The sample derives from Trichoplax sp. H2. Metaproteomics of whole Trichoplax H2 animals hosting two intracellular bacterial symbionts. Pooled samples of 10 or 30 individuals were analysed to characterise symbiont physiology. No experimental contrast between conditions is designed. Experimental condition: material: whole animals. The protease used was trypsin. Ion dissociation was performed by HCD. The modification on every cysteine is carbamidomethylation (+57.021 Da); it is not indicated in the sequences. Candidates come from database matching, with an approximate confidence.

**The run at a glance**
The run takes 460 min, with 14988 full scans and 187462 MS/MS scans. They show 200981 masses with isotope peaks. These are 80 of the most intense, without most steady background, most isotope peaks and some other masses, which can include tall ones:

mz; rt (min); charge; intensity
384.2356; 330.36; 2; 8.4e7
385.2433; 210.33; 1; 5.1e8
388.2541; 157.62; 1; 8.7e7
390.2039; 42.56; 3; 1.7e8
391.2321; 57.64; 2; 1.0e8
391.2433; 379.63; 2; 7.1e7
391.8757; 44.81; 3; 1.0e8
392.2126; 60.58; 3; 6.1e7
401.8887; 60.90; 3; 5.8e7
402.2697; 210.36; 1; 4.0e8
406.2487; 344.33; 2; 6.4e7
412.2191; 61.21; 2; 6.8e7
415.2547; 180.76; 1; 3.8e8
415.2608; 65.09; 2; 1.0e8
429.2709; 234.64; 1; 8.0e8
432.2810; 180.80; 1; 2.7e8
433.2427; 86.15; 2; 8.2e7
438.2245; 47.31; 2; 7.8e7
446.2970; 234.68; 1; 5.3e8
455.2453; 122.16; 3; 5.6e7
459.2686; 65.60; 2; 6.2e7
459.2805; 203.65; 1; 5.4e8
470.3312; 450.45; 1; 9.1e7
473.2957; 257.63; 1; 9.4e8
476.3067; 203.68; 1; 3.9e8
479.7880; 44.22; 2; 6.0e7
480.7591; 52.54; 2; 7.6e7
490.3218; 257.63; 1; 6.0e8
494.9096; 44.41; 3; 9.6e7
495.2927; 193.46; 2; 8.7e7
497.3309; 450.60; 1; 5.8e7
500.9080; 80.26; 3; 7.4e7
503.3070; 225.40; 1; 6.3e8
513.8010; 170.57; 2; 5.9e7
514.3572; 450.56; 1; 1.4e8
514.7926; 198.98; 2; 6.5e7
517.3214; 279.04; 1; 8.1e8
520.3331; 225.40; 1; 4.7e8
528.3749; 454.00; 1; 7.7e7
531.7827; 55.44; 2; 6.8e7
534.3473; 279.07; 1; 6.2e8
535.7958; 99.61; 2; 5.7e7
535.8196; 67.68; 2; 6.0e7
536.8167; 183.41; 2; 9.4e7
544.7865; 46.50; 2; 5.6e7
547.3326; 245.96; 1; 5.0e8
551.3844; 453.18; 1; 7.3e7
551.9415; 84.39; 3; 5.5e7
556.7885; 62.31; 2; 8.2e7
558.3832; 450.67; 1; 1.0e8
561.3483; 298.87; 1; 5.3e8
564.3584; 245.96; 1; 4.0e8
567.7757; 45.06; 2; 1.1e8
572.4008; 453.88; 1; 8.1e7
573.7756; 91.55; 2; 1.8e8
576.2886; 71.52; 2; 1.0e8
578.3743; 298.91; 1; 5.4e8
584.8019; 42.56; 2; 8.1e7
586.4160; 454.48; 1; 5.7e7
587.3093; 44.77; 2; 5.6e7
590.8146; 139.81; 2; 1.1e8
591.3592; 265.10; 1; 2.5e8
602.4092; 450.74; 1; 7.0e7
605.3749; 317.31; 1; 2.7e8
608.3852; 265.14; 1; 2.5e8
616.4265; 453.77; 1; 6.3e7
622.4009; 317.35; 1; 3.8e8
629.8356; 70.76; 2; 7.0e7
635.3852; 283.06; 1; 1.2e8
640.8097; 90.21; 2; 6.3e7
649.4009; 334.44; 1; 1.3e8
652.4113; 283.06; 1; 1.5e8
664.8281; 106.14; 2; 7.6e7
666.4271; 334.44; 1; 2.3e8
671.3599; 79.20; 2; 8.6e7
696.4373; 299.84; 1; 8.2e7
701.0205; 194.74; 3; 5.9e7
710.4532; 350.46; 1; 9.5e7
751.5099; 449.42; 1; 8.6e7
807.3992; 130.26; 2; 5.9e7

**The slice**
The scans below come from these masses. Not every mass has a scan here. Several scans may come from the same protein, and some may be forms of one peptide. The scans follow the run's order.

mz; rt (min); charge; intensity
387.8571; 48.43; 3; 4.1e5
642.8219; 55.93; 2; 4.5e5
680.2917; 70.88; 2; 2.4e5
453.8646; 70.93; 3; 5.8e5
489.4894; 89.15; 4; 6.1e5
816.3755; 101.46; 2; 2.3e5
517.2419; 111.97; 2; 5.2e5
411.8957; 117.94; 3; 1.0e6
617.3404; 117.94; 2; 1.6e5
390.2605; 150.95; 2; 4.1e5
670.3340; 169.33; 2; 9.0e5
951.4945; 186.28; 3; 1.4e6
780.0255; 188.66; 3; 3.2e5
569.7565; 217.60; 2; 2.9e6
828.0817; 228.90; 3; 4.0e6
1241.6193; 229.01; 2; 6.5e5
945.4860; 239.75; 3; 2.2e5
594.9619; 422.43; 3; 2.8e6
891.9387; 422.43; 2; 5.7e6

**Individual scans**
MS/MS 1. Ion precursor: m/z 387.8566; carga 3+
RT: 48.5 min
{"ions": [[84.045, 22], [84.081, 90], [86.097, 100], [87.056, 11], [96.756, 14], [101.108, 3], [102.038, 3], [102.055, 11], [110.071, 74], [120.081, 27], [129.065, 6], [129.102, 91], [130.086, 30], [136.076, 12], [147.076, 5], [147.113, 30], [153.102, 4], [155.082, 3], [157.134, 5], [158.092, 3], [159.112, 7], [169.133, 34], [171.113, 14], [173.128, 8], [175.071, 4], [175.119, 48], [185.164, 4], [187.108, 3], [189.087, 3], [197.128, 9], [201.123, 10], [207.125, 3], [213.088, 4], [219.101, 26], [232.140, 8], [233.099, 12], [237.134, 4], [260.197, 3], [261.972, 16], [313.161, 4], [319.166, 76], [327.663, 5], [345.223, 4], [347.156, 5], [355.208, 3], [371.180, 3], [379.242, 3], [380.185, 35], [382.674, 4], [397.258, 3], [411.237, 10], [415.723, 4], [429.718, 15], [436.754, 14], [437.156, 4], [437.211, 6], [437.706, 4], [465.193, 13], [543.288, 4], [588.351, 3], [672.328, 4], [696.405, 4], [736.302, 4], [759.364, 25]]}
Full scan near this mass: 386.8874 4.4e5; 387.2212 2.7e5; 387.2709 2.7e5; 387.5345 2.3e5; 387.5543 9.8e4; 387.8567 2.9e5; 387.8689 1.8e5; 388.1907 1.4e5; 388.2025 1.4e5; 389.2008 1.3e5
What each peak is: none made
ID: unassigned

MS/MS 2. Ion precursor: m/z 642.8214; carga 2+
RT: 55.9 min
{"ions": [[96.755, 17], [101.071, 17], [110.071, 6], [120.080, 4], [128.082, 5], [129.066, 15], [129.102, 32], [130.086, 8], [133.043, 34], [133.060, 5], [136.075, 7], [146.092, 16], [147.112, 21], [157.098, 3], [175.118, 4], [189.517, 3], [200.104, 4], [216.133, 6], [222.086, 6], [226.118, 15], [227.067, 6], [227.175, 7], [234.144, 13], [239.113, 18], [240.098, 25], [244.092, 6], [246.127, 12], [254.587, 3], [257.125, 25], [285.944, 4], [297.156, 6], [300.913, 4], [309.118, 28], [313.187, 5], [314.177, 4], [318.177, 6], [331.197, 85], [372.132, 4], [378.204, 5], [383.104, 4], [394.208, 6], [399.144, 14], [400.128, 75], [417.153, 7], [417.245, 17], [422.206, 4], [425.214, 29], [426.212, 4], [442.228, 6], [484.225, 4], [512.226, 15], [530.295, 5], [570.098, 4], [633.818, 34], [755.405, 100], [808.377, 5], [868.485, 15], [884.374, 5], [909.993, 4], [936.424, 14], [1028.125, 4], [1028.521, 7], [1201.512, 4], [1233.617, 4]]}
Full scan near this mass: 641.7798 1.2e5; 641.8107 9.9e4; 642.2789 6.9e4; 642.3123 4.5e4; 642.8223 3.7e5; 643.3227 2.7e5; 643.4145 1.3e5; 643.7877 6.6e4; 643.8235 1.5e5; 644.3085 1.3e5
What each peak is: y1 (147.112); y2 (234.144); y3 (331.197); y5 (530.295); y7 (755.405); y7++ (378.204); y8 (868.485); y9 (1028.521); b2 (257.125); b3 (417.153); y1-H2O (129.102); y1-NH3 (130.086); y2-H2O (216.133); y3-H2O (313.187); y4-NH3 (442.228); b2-H2O (239.113); b2-NH3 (240.098); b3-H2O (399.144); b3-NH3 (400.128); b4-H2O (512.226); b7-H2O (808.377); b8-H2O (936.424); a1 (101.071); p-H2O++ (633.818); internal QA (200.104); internal PQ (226.118); internal PQA (297.156); internal PQAQ (425.214); imm. C(cam) (133.043)
ID: QQCLPQAQPSK
Probability: 99%
Not ruled out: -
From: CCHC-type domain-containing protein (TRIADDRAFT_55062, B3RQP2, Trichoplax adhaerens)

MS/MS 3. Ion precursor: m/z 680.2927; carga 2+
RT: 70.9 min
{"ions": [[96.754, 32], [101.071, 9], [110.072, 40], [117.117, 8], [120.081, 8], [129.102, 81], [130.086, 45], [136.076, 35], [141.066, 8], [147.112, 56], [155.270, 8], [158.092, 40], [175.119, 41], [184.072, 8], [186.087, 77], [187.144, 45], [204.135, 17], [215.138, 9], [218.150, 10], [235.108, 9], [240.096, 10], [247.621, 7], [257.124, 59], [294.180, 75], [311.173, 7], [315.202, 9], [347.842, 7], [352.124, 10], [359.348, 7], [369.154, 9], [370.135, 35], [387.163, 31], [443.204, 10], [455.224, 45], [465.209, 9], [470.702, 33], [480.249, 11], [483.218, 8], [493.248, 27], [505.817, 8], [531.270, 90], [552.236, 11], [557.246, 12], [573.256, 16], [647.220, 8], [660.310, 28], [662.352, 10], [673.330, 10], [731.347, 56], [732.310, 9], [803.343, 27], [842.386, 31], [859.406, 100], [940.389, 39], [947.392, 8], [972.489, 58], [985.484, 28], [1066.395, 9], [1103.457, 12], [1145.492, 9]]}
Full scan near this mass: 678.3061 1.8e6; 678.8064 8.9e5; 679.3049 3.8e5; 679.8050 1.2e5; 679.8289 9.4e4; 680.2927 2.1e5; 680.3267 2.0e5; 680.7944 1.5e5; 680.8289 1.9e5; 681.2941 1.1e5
What each peak is: y1 (147.112); y2 (294.180); y5 (732.310); y6 (803.343); y7 (940.389); y7++ (470.702); y8 (1103.457); y8++ (552.236); b2 (186.087); b3 (257.124); b5 (557.246); b9 (1066.395); y1-H2O (129.102); y1-NH3 (130.086); b3-NH3 (240.096); a2 (158.092); internal AAYH (443.204); imm. H (110.072); imm. F (120.081); imm. Y (136.076)
ID: NAAYHAYCDFK
Probability: 99%
Not ruled out: -
From: Fibrinogen C-terminal domain-containing protein (TRIADDRAFT_59880, B3S6P6, Trichoplax adhaerens)
Probably mixed in: GSGNAIQAEPVCR/2 at m/z 679.83, with y1 (175.119); b5 (387.163); y4 (531.270); y5 (660.310); y6 (731.347); y7 (859.406); y8 (972.489)

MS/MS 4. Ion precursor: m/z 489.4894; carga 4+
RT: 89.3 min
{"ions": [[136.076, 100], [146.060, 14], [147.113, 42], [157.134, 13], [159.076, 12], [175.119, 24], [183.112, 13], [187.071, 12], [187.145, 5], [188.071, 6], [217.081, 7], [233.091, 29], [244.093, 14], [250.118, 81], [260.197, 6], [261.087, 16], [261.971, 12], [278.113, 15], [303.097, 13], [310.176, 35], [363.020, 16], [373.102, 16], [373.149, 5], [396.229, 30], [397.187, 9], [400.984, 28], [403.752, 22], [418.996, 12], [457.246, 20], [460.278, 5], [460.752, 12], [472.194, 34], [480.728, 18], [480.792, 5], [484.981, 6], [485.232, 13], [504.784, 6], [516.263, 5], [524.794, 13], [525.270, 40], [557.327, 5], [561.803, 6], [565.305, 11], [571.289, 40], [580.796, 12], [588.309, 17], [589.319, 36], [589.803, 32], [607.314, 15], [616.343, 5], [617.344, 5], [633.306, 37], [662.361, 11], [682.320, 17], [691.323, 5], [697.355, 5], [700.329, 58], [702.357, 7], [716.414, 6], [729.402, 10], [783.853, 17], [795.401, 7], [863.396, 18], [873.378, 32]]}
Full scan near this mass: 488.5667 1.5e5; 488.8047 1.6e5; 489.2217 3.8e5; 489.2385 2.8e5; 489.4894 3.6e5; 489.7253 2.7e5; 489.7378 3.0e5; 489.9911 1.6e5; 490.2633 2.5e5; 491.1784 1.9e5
What each peak is: none made
ID: not identified

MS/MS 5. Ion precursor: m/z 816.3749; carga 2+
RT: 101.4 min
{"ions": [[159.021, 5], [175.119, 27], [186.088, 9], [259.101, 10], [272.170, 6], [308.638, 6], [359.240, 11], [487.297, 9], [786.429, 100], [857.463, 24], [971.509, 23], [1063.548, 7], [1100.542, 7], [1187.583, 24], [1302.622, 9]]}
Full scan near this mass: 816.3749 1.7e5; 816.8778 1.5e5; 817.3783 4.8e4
What each peak is: y1 (175.119); y3 (359.240); y4 (487.297); y7 (786.429); y8 (857.463); y9 (971.509); y10 (1100.542); y11 (1187.583); y12 (1302.622); b3 (259.101); internal NA (186.088)
ID: GSNADSENAPAMQAIR
Probability: 99%
Not ruled out: -
From: Delta-aminolevulinic acid dehydratase (TRIADDRAFT_50678, B3S5A4, Trichoplax adhaerens)

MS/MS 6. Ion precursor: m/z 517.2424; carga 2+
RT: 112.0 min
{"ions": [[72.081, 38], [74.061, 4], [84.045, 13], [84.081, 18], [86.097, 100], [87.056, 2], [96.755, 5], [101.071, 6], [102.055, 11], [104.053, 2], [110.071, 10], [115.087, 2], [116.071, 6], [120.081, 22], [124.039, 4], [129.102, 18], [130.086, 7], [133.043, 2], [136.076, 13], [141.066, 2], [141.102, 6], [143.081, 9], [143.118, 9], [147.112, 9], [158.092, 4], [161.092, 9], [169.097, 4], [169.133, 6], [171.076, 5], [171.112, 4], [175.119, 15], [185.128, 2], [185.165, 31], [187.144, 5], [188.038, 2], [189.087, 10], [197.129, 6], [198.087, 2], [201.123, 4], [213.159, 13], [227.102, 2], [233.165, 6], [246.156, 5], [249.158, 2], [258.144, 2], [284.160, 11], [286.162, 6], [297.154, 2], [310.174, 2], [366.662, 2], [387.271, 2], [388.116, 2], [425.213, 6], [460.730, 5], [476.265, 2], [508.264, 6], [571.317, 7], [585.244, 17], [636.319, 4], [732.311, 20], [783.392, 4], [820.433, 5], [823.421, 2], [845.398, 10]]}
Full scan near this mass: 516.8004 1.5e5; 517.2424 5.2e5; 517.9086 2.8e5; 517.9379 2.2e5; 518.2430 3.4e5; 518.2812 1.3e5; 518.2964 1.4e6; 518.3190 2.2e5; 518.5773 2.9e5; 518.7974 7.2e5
What each peak is: y1 (175.119); y3 (425.213); y4 (585.244); y5 (732.311); y5++ (366.662); y6 (845.398); b2 (189.087); y1-NH3 (158.092); b2-H2O (171.076); b3-H2O (284.160); a2 (161.092); imm. T (74.061); imm. L/I (86.097); imm. F (120.081); imm. C(cam) (133.043); imm. Y (136.076)
ID: STLFCSYR
Probability: 99%
Not ruled out: -
From: Delta-aminolevulinic acid dehydratase (TRIADDRAFT_50678, B3S5A4, Trichoplax adhaerens)

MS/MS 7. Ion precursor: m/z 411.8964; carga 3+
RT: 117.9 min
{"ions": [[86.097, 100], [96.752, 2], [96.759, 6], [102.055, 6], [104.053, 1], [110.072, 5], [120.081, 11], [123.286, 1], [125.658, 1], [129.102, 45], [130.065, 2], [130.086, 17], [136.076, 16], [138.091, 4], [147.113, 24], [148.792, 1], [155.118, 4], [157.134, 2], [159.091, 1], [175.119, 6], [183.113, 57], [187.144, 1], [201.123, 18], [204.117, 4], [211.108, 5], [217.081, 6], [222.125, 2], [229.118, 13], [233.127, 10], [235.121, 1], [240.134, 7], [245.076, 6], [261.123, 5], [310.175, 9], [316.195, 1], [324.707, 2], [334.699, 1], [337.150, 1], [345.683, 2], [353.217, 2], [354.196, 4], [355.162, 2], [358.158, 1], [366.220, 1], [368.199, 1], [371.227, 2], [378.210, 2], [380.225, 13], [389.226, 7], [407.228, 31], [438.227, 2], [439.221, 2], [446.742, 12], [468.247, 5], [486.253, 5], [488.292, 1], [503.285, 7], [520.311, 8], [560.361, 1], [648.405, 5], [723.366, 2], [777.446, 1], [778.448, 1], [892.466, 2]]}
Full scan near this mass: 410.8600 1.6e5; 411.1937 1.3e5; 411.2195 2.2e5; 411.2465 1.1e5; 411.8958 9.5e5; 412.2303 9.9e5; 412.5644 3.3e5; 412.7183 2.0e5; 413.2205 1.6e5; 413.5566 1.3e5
What each peak is: y1 (147.113); y2 (310.175); y3 (407.228); y3++ (204.117); y4 (520.311); y5 (648.405); y5++ (324.707); y6 (777.446); y6++ (389.226); y7++ (446.742); y8++ (503.285); b2 (229.118); y1-H2O (129.102); y1-NH3 (130.086); y5-NH3++ (316.195); y6-H2O++ (380.225); y7-NH3++ (438.227); b2-H2O (211.108); b4-H2O (439.221); a1 (102.055); a2 (201.123); internal DE-CO (217.081); internal PY-CO (233.127); internal DE (245.076); internal PY (261.123); internal EKL-H2O (353.217); internal LDE (358.158); internal EKL (371.227); internal LDEK (486.253); imm. L/I (86.097); imm. Y (136.076)
ID: EVLDEKLPYK
Probability: 99%
Not ruled out: -
From: Fibrinogen C-terminal domain-containing protein (TRIADDRAFT_59880, B3S6P6, Trichoplax adhaerens)

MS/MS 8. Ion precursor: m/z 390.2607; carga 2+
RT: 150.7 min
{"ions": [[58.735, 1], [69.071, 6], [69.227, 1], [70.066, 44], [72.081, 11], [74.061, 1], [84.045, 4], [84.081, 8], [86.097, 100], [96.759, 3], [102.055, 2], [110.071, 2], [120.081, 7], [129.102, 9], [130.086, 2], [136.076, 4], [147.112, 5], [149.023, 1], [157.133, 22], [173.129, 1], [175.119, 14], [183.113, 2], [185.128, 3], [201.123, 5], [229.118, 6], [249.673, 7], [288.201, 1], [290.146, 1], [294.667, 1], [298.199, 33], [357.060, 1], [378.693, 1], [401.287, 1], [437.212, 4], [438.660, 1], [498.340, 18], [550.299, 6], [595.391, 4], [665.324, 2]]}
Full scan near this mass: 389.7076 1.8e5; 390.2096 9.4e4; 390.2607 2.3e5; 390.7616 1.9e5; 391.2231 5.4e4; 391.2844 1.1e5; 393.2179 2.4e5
What each peak is: y1 (175.119); y2 (288.201); y3 (401.287); y4 (498.340); y4++ (249.673); y5 (595.391); y5++ (298.199); b2 (185.128); a2 (157.133); imm. P (70.066); imm. L/I (86.097)
ID: ALPPLIR
Probability: 99%
Not ruled out: -
From: CCHC-type domain-containing protein (TRIADDRAFT_55062, B3RQP2, Trichoplax adhaerens)

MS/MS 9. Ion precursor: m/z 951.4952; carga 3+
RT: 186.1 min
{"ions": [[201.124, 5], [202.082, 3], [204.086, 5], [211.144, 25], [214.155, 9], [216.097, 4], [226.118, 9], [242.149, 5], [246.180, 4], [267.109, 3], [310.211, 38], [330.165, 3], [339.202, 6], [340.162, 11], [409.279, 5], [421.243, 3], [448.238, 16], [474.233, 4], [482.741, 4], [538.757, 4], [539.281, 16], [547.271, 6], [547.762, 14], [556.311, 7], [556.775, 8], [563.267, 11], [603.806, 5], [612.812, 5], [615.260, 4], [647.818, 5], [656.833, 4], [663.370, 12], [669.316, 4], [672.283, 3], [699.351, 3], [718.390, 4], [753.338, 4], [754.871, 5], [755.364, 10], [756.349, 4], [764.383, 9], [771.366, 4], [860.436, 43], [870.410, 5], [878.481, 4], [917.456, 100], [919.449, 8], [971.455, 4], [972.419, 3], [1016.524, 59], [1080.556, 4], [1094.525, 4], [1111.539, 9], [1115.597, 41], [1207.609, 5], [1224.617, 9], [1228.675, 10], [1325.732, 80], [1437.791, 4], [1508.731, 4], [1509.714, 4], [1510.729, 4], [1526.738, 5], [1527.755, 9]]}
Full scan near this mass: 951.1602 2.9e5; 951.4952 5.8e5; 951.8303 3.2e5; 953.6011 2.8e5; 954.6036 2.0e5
What each peak is: y2 (246.180); y4 (448.238); y5 (563.267); y8 (860.436); y9 (917.456); y10 (1016.524); y11 (1115.597); y12 (1228.675); y13 (1325.732); y13++ (663.370); b2 (242.149); b5 (556.311); b10 (1111.539); b11 (1224.617); b11++ (612.812); b14 (1526.738); y14-H2O++ (718.390); b5-NH3 (539.281); b7-NH3 (764.383); b9-H2O++ (482.741); b10-NH3 (1094.525); b10-H2O++ (547.271); b10-NH3++ (547.762); b11-NH3 (1207.609); b11-H2O++ (603.806); b12-NH3++ (647.818); b14-H2O (1508.731); b14-NH3 (1509.714); b14-H2O++ (754.871); b14-NH3++ (755.364); a2 (214.155); internal IS (201.124); internal NS (202.082); internal PI (211.144); internal SQ (216.097); internal PQ (226.118); internal PIV (310.211); internal SEI (330.165); internal QPI (339.202); internal PQN (340.162); internal PIVV (409.279); internal PTVDSD (615.260); internal PQNSEI (669.316); b14-NH3 isotope (1510.729)
ID: QIKDAPQNSEISSQPIVVGPTVDSDVK selected as M+1
Probability: 99%
Not ruled out: -
From: Uncharacterized protein (TRIADDRAFT_63185, B3RM76, Trichoplax adhaerens)

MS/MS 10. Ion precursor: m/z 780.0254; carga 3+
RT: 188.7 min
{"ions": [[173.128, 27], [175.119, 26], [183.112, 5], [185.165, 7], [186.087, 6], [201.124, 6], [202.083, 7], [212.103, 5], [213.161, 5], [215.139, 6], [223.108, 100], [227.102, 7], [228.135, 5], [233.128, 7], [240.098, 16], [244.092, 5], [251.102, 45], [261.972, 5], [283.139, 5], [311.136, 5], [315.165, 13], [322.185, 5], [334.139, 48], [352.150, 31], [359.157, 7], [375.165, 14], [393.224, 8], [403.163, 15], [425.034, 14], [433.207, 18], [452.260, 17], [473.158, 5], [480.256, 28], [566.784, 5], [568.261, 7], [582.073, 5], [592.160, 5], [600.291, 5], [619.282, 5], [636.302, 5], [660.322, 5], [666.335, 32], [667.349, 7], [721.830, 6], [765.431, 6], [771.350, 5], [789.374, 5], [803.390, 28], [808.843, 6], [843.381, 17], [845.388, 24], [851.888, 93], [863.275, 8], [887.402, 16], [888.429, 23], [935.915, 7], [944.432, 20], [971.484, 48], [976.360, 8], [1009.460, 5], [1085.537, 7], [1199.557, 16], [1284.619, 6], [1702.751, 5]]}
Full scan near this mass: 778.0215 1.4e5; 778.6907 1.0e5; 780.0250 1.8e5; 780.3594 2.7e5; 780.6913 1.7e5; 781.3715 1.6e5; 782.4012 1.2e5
What each peak is: y1 (175.119); y2 (322.185); y3 (393.224); y4 (480.256); y5 (666.335); y6 (803.390); y8 (971.484); y9 (1085.537); y10 (1199.557); y10++ (600.291); y12++ (721.830); y14 (1702.751); y14++ (851.888); y15++ (887.402); y16++ (944.432); b2 (251.102); b3 (352.150); b6 (636.302); y14-NH3++ (843.381); y16-NH3++ (935.915); b3-H2O (334.139); b4-H2O (433.207); b6-NH3 (619.282); a2 (223.108); internal TV-CO (173.128); internal TV-H2O (183.112); internal NA (186.087); internal TV (201.124); internal NP (212.103); internal NE (244.092); internal NAP (283.139); internal TVN (315.165); internal PYN (375.165)
ID: SYTVNAPYNENNPAHWSAFR
Probability: 99%
Not ruled out: -
From: Fibrinogen C-terminal domain-containing protein (TRIADDRAFT_59880, B3S6P6, Trichoplax adhaerens)

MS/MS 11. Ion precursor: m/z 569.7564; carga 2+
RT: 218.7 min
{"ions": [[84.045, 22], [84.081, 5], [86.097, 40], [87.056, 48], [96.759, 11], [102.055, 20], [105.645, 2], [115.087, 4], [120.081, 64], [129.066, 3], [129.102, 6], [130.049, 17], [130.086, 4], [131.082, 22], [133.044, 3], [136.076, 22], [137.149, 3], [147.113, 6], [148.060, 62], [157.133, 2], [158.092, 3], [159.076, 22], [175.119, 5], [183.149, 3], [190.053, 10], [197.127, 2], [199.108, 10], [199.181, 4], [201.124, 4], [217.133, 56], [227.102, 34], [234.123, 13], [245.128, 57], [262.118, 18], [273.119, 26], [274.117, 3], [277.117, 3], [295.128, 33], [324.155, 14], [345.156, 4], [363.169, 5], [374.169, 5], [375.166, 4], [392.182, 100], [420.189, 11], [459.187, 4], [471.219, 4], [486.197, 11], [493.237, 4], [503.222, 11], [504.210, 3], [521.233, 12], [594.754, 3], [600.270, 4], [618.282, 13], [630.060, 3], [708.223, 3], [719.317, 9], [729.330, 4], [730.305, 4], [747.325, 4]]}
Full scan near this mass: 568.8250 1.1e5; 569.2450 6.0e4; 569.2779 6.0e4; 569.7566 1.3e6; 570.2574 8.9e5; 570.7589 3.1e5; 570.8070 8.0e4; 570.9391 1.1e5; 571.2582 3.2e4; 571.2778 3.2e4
What each peak is: y1 (148.060); y2 (295.128); y3 (392.182); y6 (719.317); b2 (159.076); b3 (273.119); b4 (420.189); b5 (521.233); b6 (618.282); b7 (747.325); y1-H2O (130.049); y2-H2O (277.117); y3-H2O (374.169); b5-H2O (503.222); b5-NH3 (504.210); b6-H2O (600.270); b7-NH3 (730.305); a2 (131.082); a3 (245.128); a5 (493.237); internal TP (199.108); internal PE (227.102); internal NF-CO (234.123); internal NF (262.118); internal PEP (324.155); internal NFT-H2O (345.156); internal NFT (363.169); imm. E-H2O (84.045); imm. N (87.056); imm. E (102.055); imm. F (120.081)
ID: SANFTPEPFE
Probability: 75%
Not ruled out: -

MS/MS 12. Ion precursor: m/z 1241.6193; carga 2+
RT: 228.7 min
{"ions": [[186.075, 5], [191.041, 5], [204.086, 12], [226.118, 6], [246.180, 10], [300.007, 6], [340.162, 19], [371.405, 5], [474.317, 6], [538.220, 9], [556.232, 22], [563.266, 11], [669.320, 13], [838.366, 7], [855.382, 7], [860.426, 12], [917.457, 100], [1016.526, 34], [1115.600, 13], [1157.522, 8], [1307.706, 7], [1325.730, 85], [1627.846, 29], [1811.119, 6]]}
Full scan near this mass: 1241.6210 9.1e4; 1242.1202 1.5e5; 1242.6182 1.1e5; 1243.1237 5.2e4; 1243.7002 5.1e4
What each peak is: y2 (246.180); y5 (563.266); y8 (860.426); y9 (917.457); y10 (1016.526); y11 (1115.600); y13 (1325.730); y16 (1627.846); b8 (855.382); y13-H2O (1307.706); b8-NH3 (838.366); internal PQ (226.118); internal PQN (340.162); internal PQNSE (556.232); internal PQNSEI (669.320)
ID: DAPQNSEISSQPIVVGPTVDSDVK
Probability: 90%
Not ruled out: -
From: Uncharacterized protein (TRIADDRAFT_63185, B3RM76, Trichoplax adhaerens)

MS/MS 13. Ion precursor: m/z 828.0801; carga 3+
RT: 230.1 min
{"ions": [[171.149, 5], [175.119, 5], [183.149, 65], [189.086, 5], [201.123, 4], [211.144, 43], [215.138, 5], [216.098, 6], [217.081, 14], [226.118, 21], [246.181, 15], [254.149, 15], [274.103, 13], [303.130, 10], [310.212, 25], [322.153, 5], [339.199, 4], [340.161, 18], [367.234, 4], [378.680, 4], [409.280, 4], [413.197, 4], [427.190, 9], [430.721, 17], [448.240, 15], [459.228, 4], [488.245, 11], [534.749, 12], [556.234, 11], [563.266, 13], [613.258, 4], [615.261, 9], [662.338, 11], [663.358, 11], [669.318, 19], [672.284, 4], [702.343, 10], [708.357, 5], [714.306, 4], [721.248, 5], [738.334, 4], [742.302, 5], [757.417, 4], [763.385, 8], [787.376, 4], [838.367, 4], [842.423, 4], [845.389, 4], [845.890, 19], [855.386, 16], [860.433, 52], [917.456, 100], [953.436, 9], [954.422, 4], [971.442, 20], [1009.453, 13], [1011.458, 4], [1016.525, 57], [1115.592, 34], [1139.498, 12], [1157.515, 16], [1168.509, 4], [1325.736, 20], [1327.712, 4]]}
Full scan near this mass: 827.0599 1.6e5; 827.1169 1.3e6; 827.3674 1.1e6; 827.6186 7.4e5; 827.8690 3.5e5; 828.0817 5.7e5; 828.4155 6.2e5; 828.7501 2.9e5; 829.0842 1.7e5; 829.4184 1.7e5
The same neutral mass as scan 12, at another charge. The peaks in common include scan 12's b8, y2, y5, y8, y9, y10, y11 and y13.
What each peak is: y2 (246.181); y4 (448.240); y5 (563.266); y6 (662.338); y7 (763.385); y8 (860.433); y8++ (430.721); y9 (917.456); y9++ (459.228); y10 (1016.525); y11 (1115.592); y13 (1325.736); b6 (613.258); b7 (742.302); b8 (855.386); b11 (1157.515); y8-H2O (842.423); b11-H2O (1139.498); a7 (714.306); internal PI-CO (183.149); internal SE-CO (189.086); internal IS (201.123); internal PI (211.144); internal SQ (216.098); internal SE (217.081); internal PQ (226.118); internal VGP (254.149); internal SSQ (303.130); internal PIV (310.212); internal PQN (340.161); internal PIVV (409.280); internal PQNS (427.190); internal PQNSE (556.234); internal PTVDSD (615.261); internal PQNSEI (669.318)
ID: DAPQNSEISSQPIVVGPTVDSDVK
Probability: 99%
Not ruled out: -
From: Uncharacterized protein (TRIADDRAFT_63185, B3RM76, Trichoplax adhaerens)

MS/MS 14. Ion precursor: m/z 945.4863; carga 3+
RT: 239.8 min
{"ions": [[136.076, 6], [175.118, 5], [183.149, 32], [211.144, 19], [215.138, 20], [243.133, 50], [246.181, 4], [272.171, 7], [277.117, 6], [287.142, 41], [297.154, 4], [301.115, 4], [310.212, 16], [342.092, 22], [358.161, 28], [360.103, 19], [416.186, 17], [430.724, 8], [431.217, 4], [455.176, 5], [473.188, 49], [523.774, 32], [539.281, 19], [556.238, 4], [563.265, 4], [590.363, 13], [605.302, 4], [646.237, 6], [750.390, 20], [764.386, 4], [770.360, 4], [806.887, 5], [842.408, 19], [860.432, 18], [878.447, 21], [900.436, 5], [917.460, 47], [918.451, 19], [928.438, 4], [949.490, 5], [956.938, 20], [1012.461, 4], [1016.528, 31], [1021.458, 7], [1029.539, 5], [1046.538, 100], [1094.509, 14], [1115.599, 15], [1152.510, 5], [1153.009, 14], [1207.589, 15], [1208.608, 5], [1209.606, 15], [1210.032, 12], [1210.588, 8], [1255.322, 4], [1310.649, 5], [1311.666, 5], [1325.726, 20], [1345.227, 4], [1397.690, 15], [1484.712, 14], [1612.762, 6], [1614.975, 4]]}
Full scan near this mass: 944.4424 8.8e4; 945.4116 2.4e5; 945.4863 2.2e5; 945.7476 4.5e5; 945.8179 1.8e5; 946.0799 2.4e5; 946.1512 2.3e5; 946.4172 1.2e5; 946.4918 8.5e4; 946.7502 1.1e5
Compared with scan 12, this peptide measures about 352.21 Da heavier. The peaks in common include scan 12's y2, y5, y8, y9, y10, y11 and y13. Shifted by that mass: that scan's b8 to 1207.589 (b11 here).
What each peak is: y2 (246.181); y5 (563.265); y8 (860.432); y8++ (430.724); y9 (917.460); y10 (1016.528); y11 (1115.599); y13 (1325.726); b5 (539.281); b7 (764.386); b8 (878.447); b10 (1094.509); b11 (1207.589); y4-NH3 (431.217); y9-NH3 (900.436); internal APQ (297.154); internal PIV (310.212); internal PQNSE (556.238)
ID: [-17.0265]-QIKDAPQNSEISSQPIVVGPTVDSDVK
Probability: 90%
Not ruled out: -
From: Uncharacterized protein (TRIADDRAFT_63185, B3RM76, Trichoplax adhaerens)

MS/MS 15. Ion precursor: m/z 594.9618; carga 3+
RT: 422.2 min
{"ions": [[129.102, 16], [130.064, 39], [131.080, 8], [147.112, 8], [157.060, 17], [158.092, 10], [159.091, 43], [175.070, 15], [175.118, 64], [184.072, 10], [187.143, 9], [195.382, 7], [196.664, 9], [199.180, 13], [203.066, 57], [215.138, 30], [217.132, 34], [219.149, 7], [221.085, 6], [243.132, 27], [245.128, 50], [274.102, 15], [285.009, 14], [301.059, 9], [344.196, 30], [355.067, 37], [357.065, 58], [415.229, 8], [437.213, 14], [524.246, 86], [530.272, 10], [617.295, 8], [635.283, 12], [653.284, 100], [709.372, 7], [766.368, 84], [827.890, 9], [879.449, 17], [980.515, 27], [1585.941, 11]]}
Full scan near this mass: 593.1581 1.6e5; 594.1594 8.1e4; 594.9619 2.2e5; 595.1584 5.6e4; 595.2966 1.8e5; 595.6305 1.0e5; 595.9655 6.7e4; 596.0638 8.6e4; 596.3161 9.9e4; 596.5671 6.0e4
What each peak is: y1 (175.118); y3 (437.213); y4 (524.246); y5 (653.284); y6 (766.368); y7 (879.449); y8 (980.515); b2 (203.066); b3 (274.102); b6 (617.295); y1-NH3 (158.092); y5-H2O (635.283); a2 (175.070); internal TL-CO (187.143); internal TL (215.138); internal PF-CO (217.132); internal IE (243.132); internal PF (245.128); internal PFV (344.196); internal APFV (415.229); internal PFVW (530.272); imm. W (159.091)
ID: SDAPFVWTLIESFDR
Probability: 99%
Not ruled out: -
From: Fibrinogen C-terminal domain-containing protein (TRIADDRAFT_59880, B3S6P6, Trichoplax adhaerens)

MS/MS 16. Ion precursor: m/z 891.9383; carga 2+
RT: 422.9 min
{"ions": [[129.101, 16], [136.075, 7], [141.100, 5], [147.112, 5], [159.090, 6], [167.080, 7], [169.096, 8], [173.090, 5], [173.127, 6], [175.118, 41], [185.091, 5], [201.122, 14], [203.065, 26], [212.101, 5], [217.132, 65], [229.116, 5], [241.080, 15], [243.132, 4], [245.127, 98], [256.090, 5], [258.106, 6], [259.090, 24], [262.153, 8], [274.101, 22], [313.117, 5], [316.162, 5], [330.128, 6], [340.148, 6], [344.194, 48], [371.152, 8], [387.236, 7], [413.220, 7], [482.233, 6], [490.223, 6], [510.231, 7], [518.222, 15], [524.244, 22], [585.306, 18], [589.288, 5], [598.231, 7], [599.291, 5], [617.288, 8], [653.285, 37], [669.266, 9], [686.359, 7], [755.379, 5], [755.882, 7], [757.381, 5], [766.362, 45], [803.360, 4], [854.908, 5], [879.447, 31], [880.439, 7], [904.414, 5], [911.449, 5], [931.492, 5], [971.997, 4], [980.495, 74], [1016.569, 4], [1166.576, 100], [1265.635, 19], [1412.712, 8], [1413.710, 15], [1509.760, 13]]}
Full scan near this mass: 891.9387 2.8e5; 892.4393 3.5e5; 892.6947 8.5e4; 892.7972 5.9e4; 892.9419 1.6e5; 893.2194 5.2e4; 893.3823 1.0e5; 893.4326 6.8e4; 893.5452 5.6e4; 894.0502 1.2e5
Same neutral mass as scan 15, in a different charge state. Shared peaks include scan 15's b3, b6, y1, y4, y5, y6, y7 and y8.
What each peak is: y1 (175.118); y4 (524.244); y5 (653.285); y6 (766.362); y7 (879.447); y8 (980.495); y9 (1166.576); y10 (1265.635); y11 (1412.712); y12 (1509.760); y12++ (755.379); b2 (203.065); b3 (274.101); b4 (371.152); b5 (518.222); b6 (617.288); b7 (803.360); b8 (904.414); y8-NH3++ (482.233); b3-H2O (256.090); a5 (490.223); internal AP-CO (141.100); internal AP (169.096); internal PF-CO (217.132); internal IE (243.132); internal PF (245.127); internal APF (316.162); internal PFV (344.194); imm. W (159.090); y12++ isotope (755.882)
ID: SDAPFVWTLIESFDR
Probability: 99%
Not ruled out: -
From: Fibrinogen C-terminal domain-containing protein (TRIADDRAFT_59880, B3S6P6, Trichoplax adhaerens)

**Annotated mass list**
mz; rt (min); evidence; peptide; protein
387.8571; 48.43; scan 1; not assigned; -
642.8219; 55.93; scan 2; QQCLPQAQPSK; CCHC-type domain-containing protein (B3RQP2)
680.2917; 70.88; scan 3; NAAYHAYCDFK; Fibrinogen C-terminal domain-containing protein (B3S6P6)
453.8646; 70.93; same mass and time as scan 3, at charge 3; NAAYHAYCDFK; Fibrinogen C-terminal domain-containing protein (B3S6P6)
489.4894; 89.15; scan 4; not assigned; -
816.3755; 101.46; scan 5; GSNADSENAPAMQAIR; Delta-aminolevulinic acid dehydratase (B3S5A4)
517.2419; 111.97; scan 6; STLFCSYR; Delta-aminolevulinic acid dehydratase (B3S5A4)
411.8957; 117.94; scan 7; EVLDEKLPYK; Fibrinogen C-terminal domain-containing protein (B3S6P6)
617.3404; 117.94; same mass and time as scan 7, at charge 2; EVLDEKLPYK; Fibrinogen C-terminal domain-containing protein (B3S6P6)
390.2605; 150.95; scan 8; ALPPLIR; CCHC-type domain-containing protein (B3RQP2)
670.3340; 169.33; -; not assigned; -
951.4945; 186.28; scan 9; QIKDAPQNSEISSQPIVVGPTVDSDVK selected as M+1; Uncharacterized protein (B3RM76)
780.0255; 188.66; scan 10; SYTVNAPYNENNPAHWSAFR; Fibrinogen C-terminal domain-containing protein (B3S6P6)
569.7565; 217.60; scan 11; SANFTPEPFE (uncertain); -
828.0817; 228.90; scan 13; DAPQNSEISSQPIVVGPTVDSDVK; Uncharacterized protein (B3RM76)
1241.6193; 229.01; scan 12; DAPQNSEISSQPIVVGPTVDSDVK; Uncharacterized protein (B3RM76)
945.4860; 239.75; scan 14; [-17.0265]-QIKDAPQNSEISSQPIVVGPTVDSDVK; Uncharacterized protein (B3RM76)
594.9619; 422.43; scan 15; SDAPFVWTLIESFDR; Fibrinogen C-terminal domain-containing protein (B3S6P6)
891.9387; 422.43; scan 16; SDAPFVWTLIESFDR; Fibrinogen C-terminal domain-containing protein (B3S6P6)

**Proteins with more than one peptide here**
- Scans 2 and 8: 2 peptides of CCHC-type domain-containing protein (TRIADDRAFT_55062, B3RQP2, Trichoplax adhaerens). These scans cover residues 51-57 and 83-93 of its 280 residues.
- Scans 3, 7, 10, 15 and 16: 4 peptides of Fibrinogen C-terminal domain-containing protein (TRIADDRAFT_59880, B3S6P6, Trichoplax adhaerens). These scans cover residues 20-29, 59-84 and 102-121 of its 271 residues.
- Scans 5 and 6: 2 peptides of Delta-aminolevulinic acid dehydratase (TRIADDRAFT_50678, B3S5A4, Trichoplax adhaerens). These scans cover residues 5-12 and 91-106 of its 331 residues.
- Scans 9, 12, 13 and 14: 2 peptides of Uncharacterized protein (TRIADDRAFT_63185, B3RM76, Trichoplax adhaerens). These scans cover residues 180-206 of its 212 residues.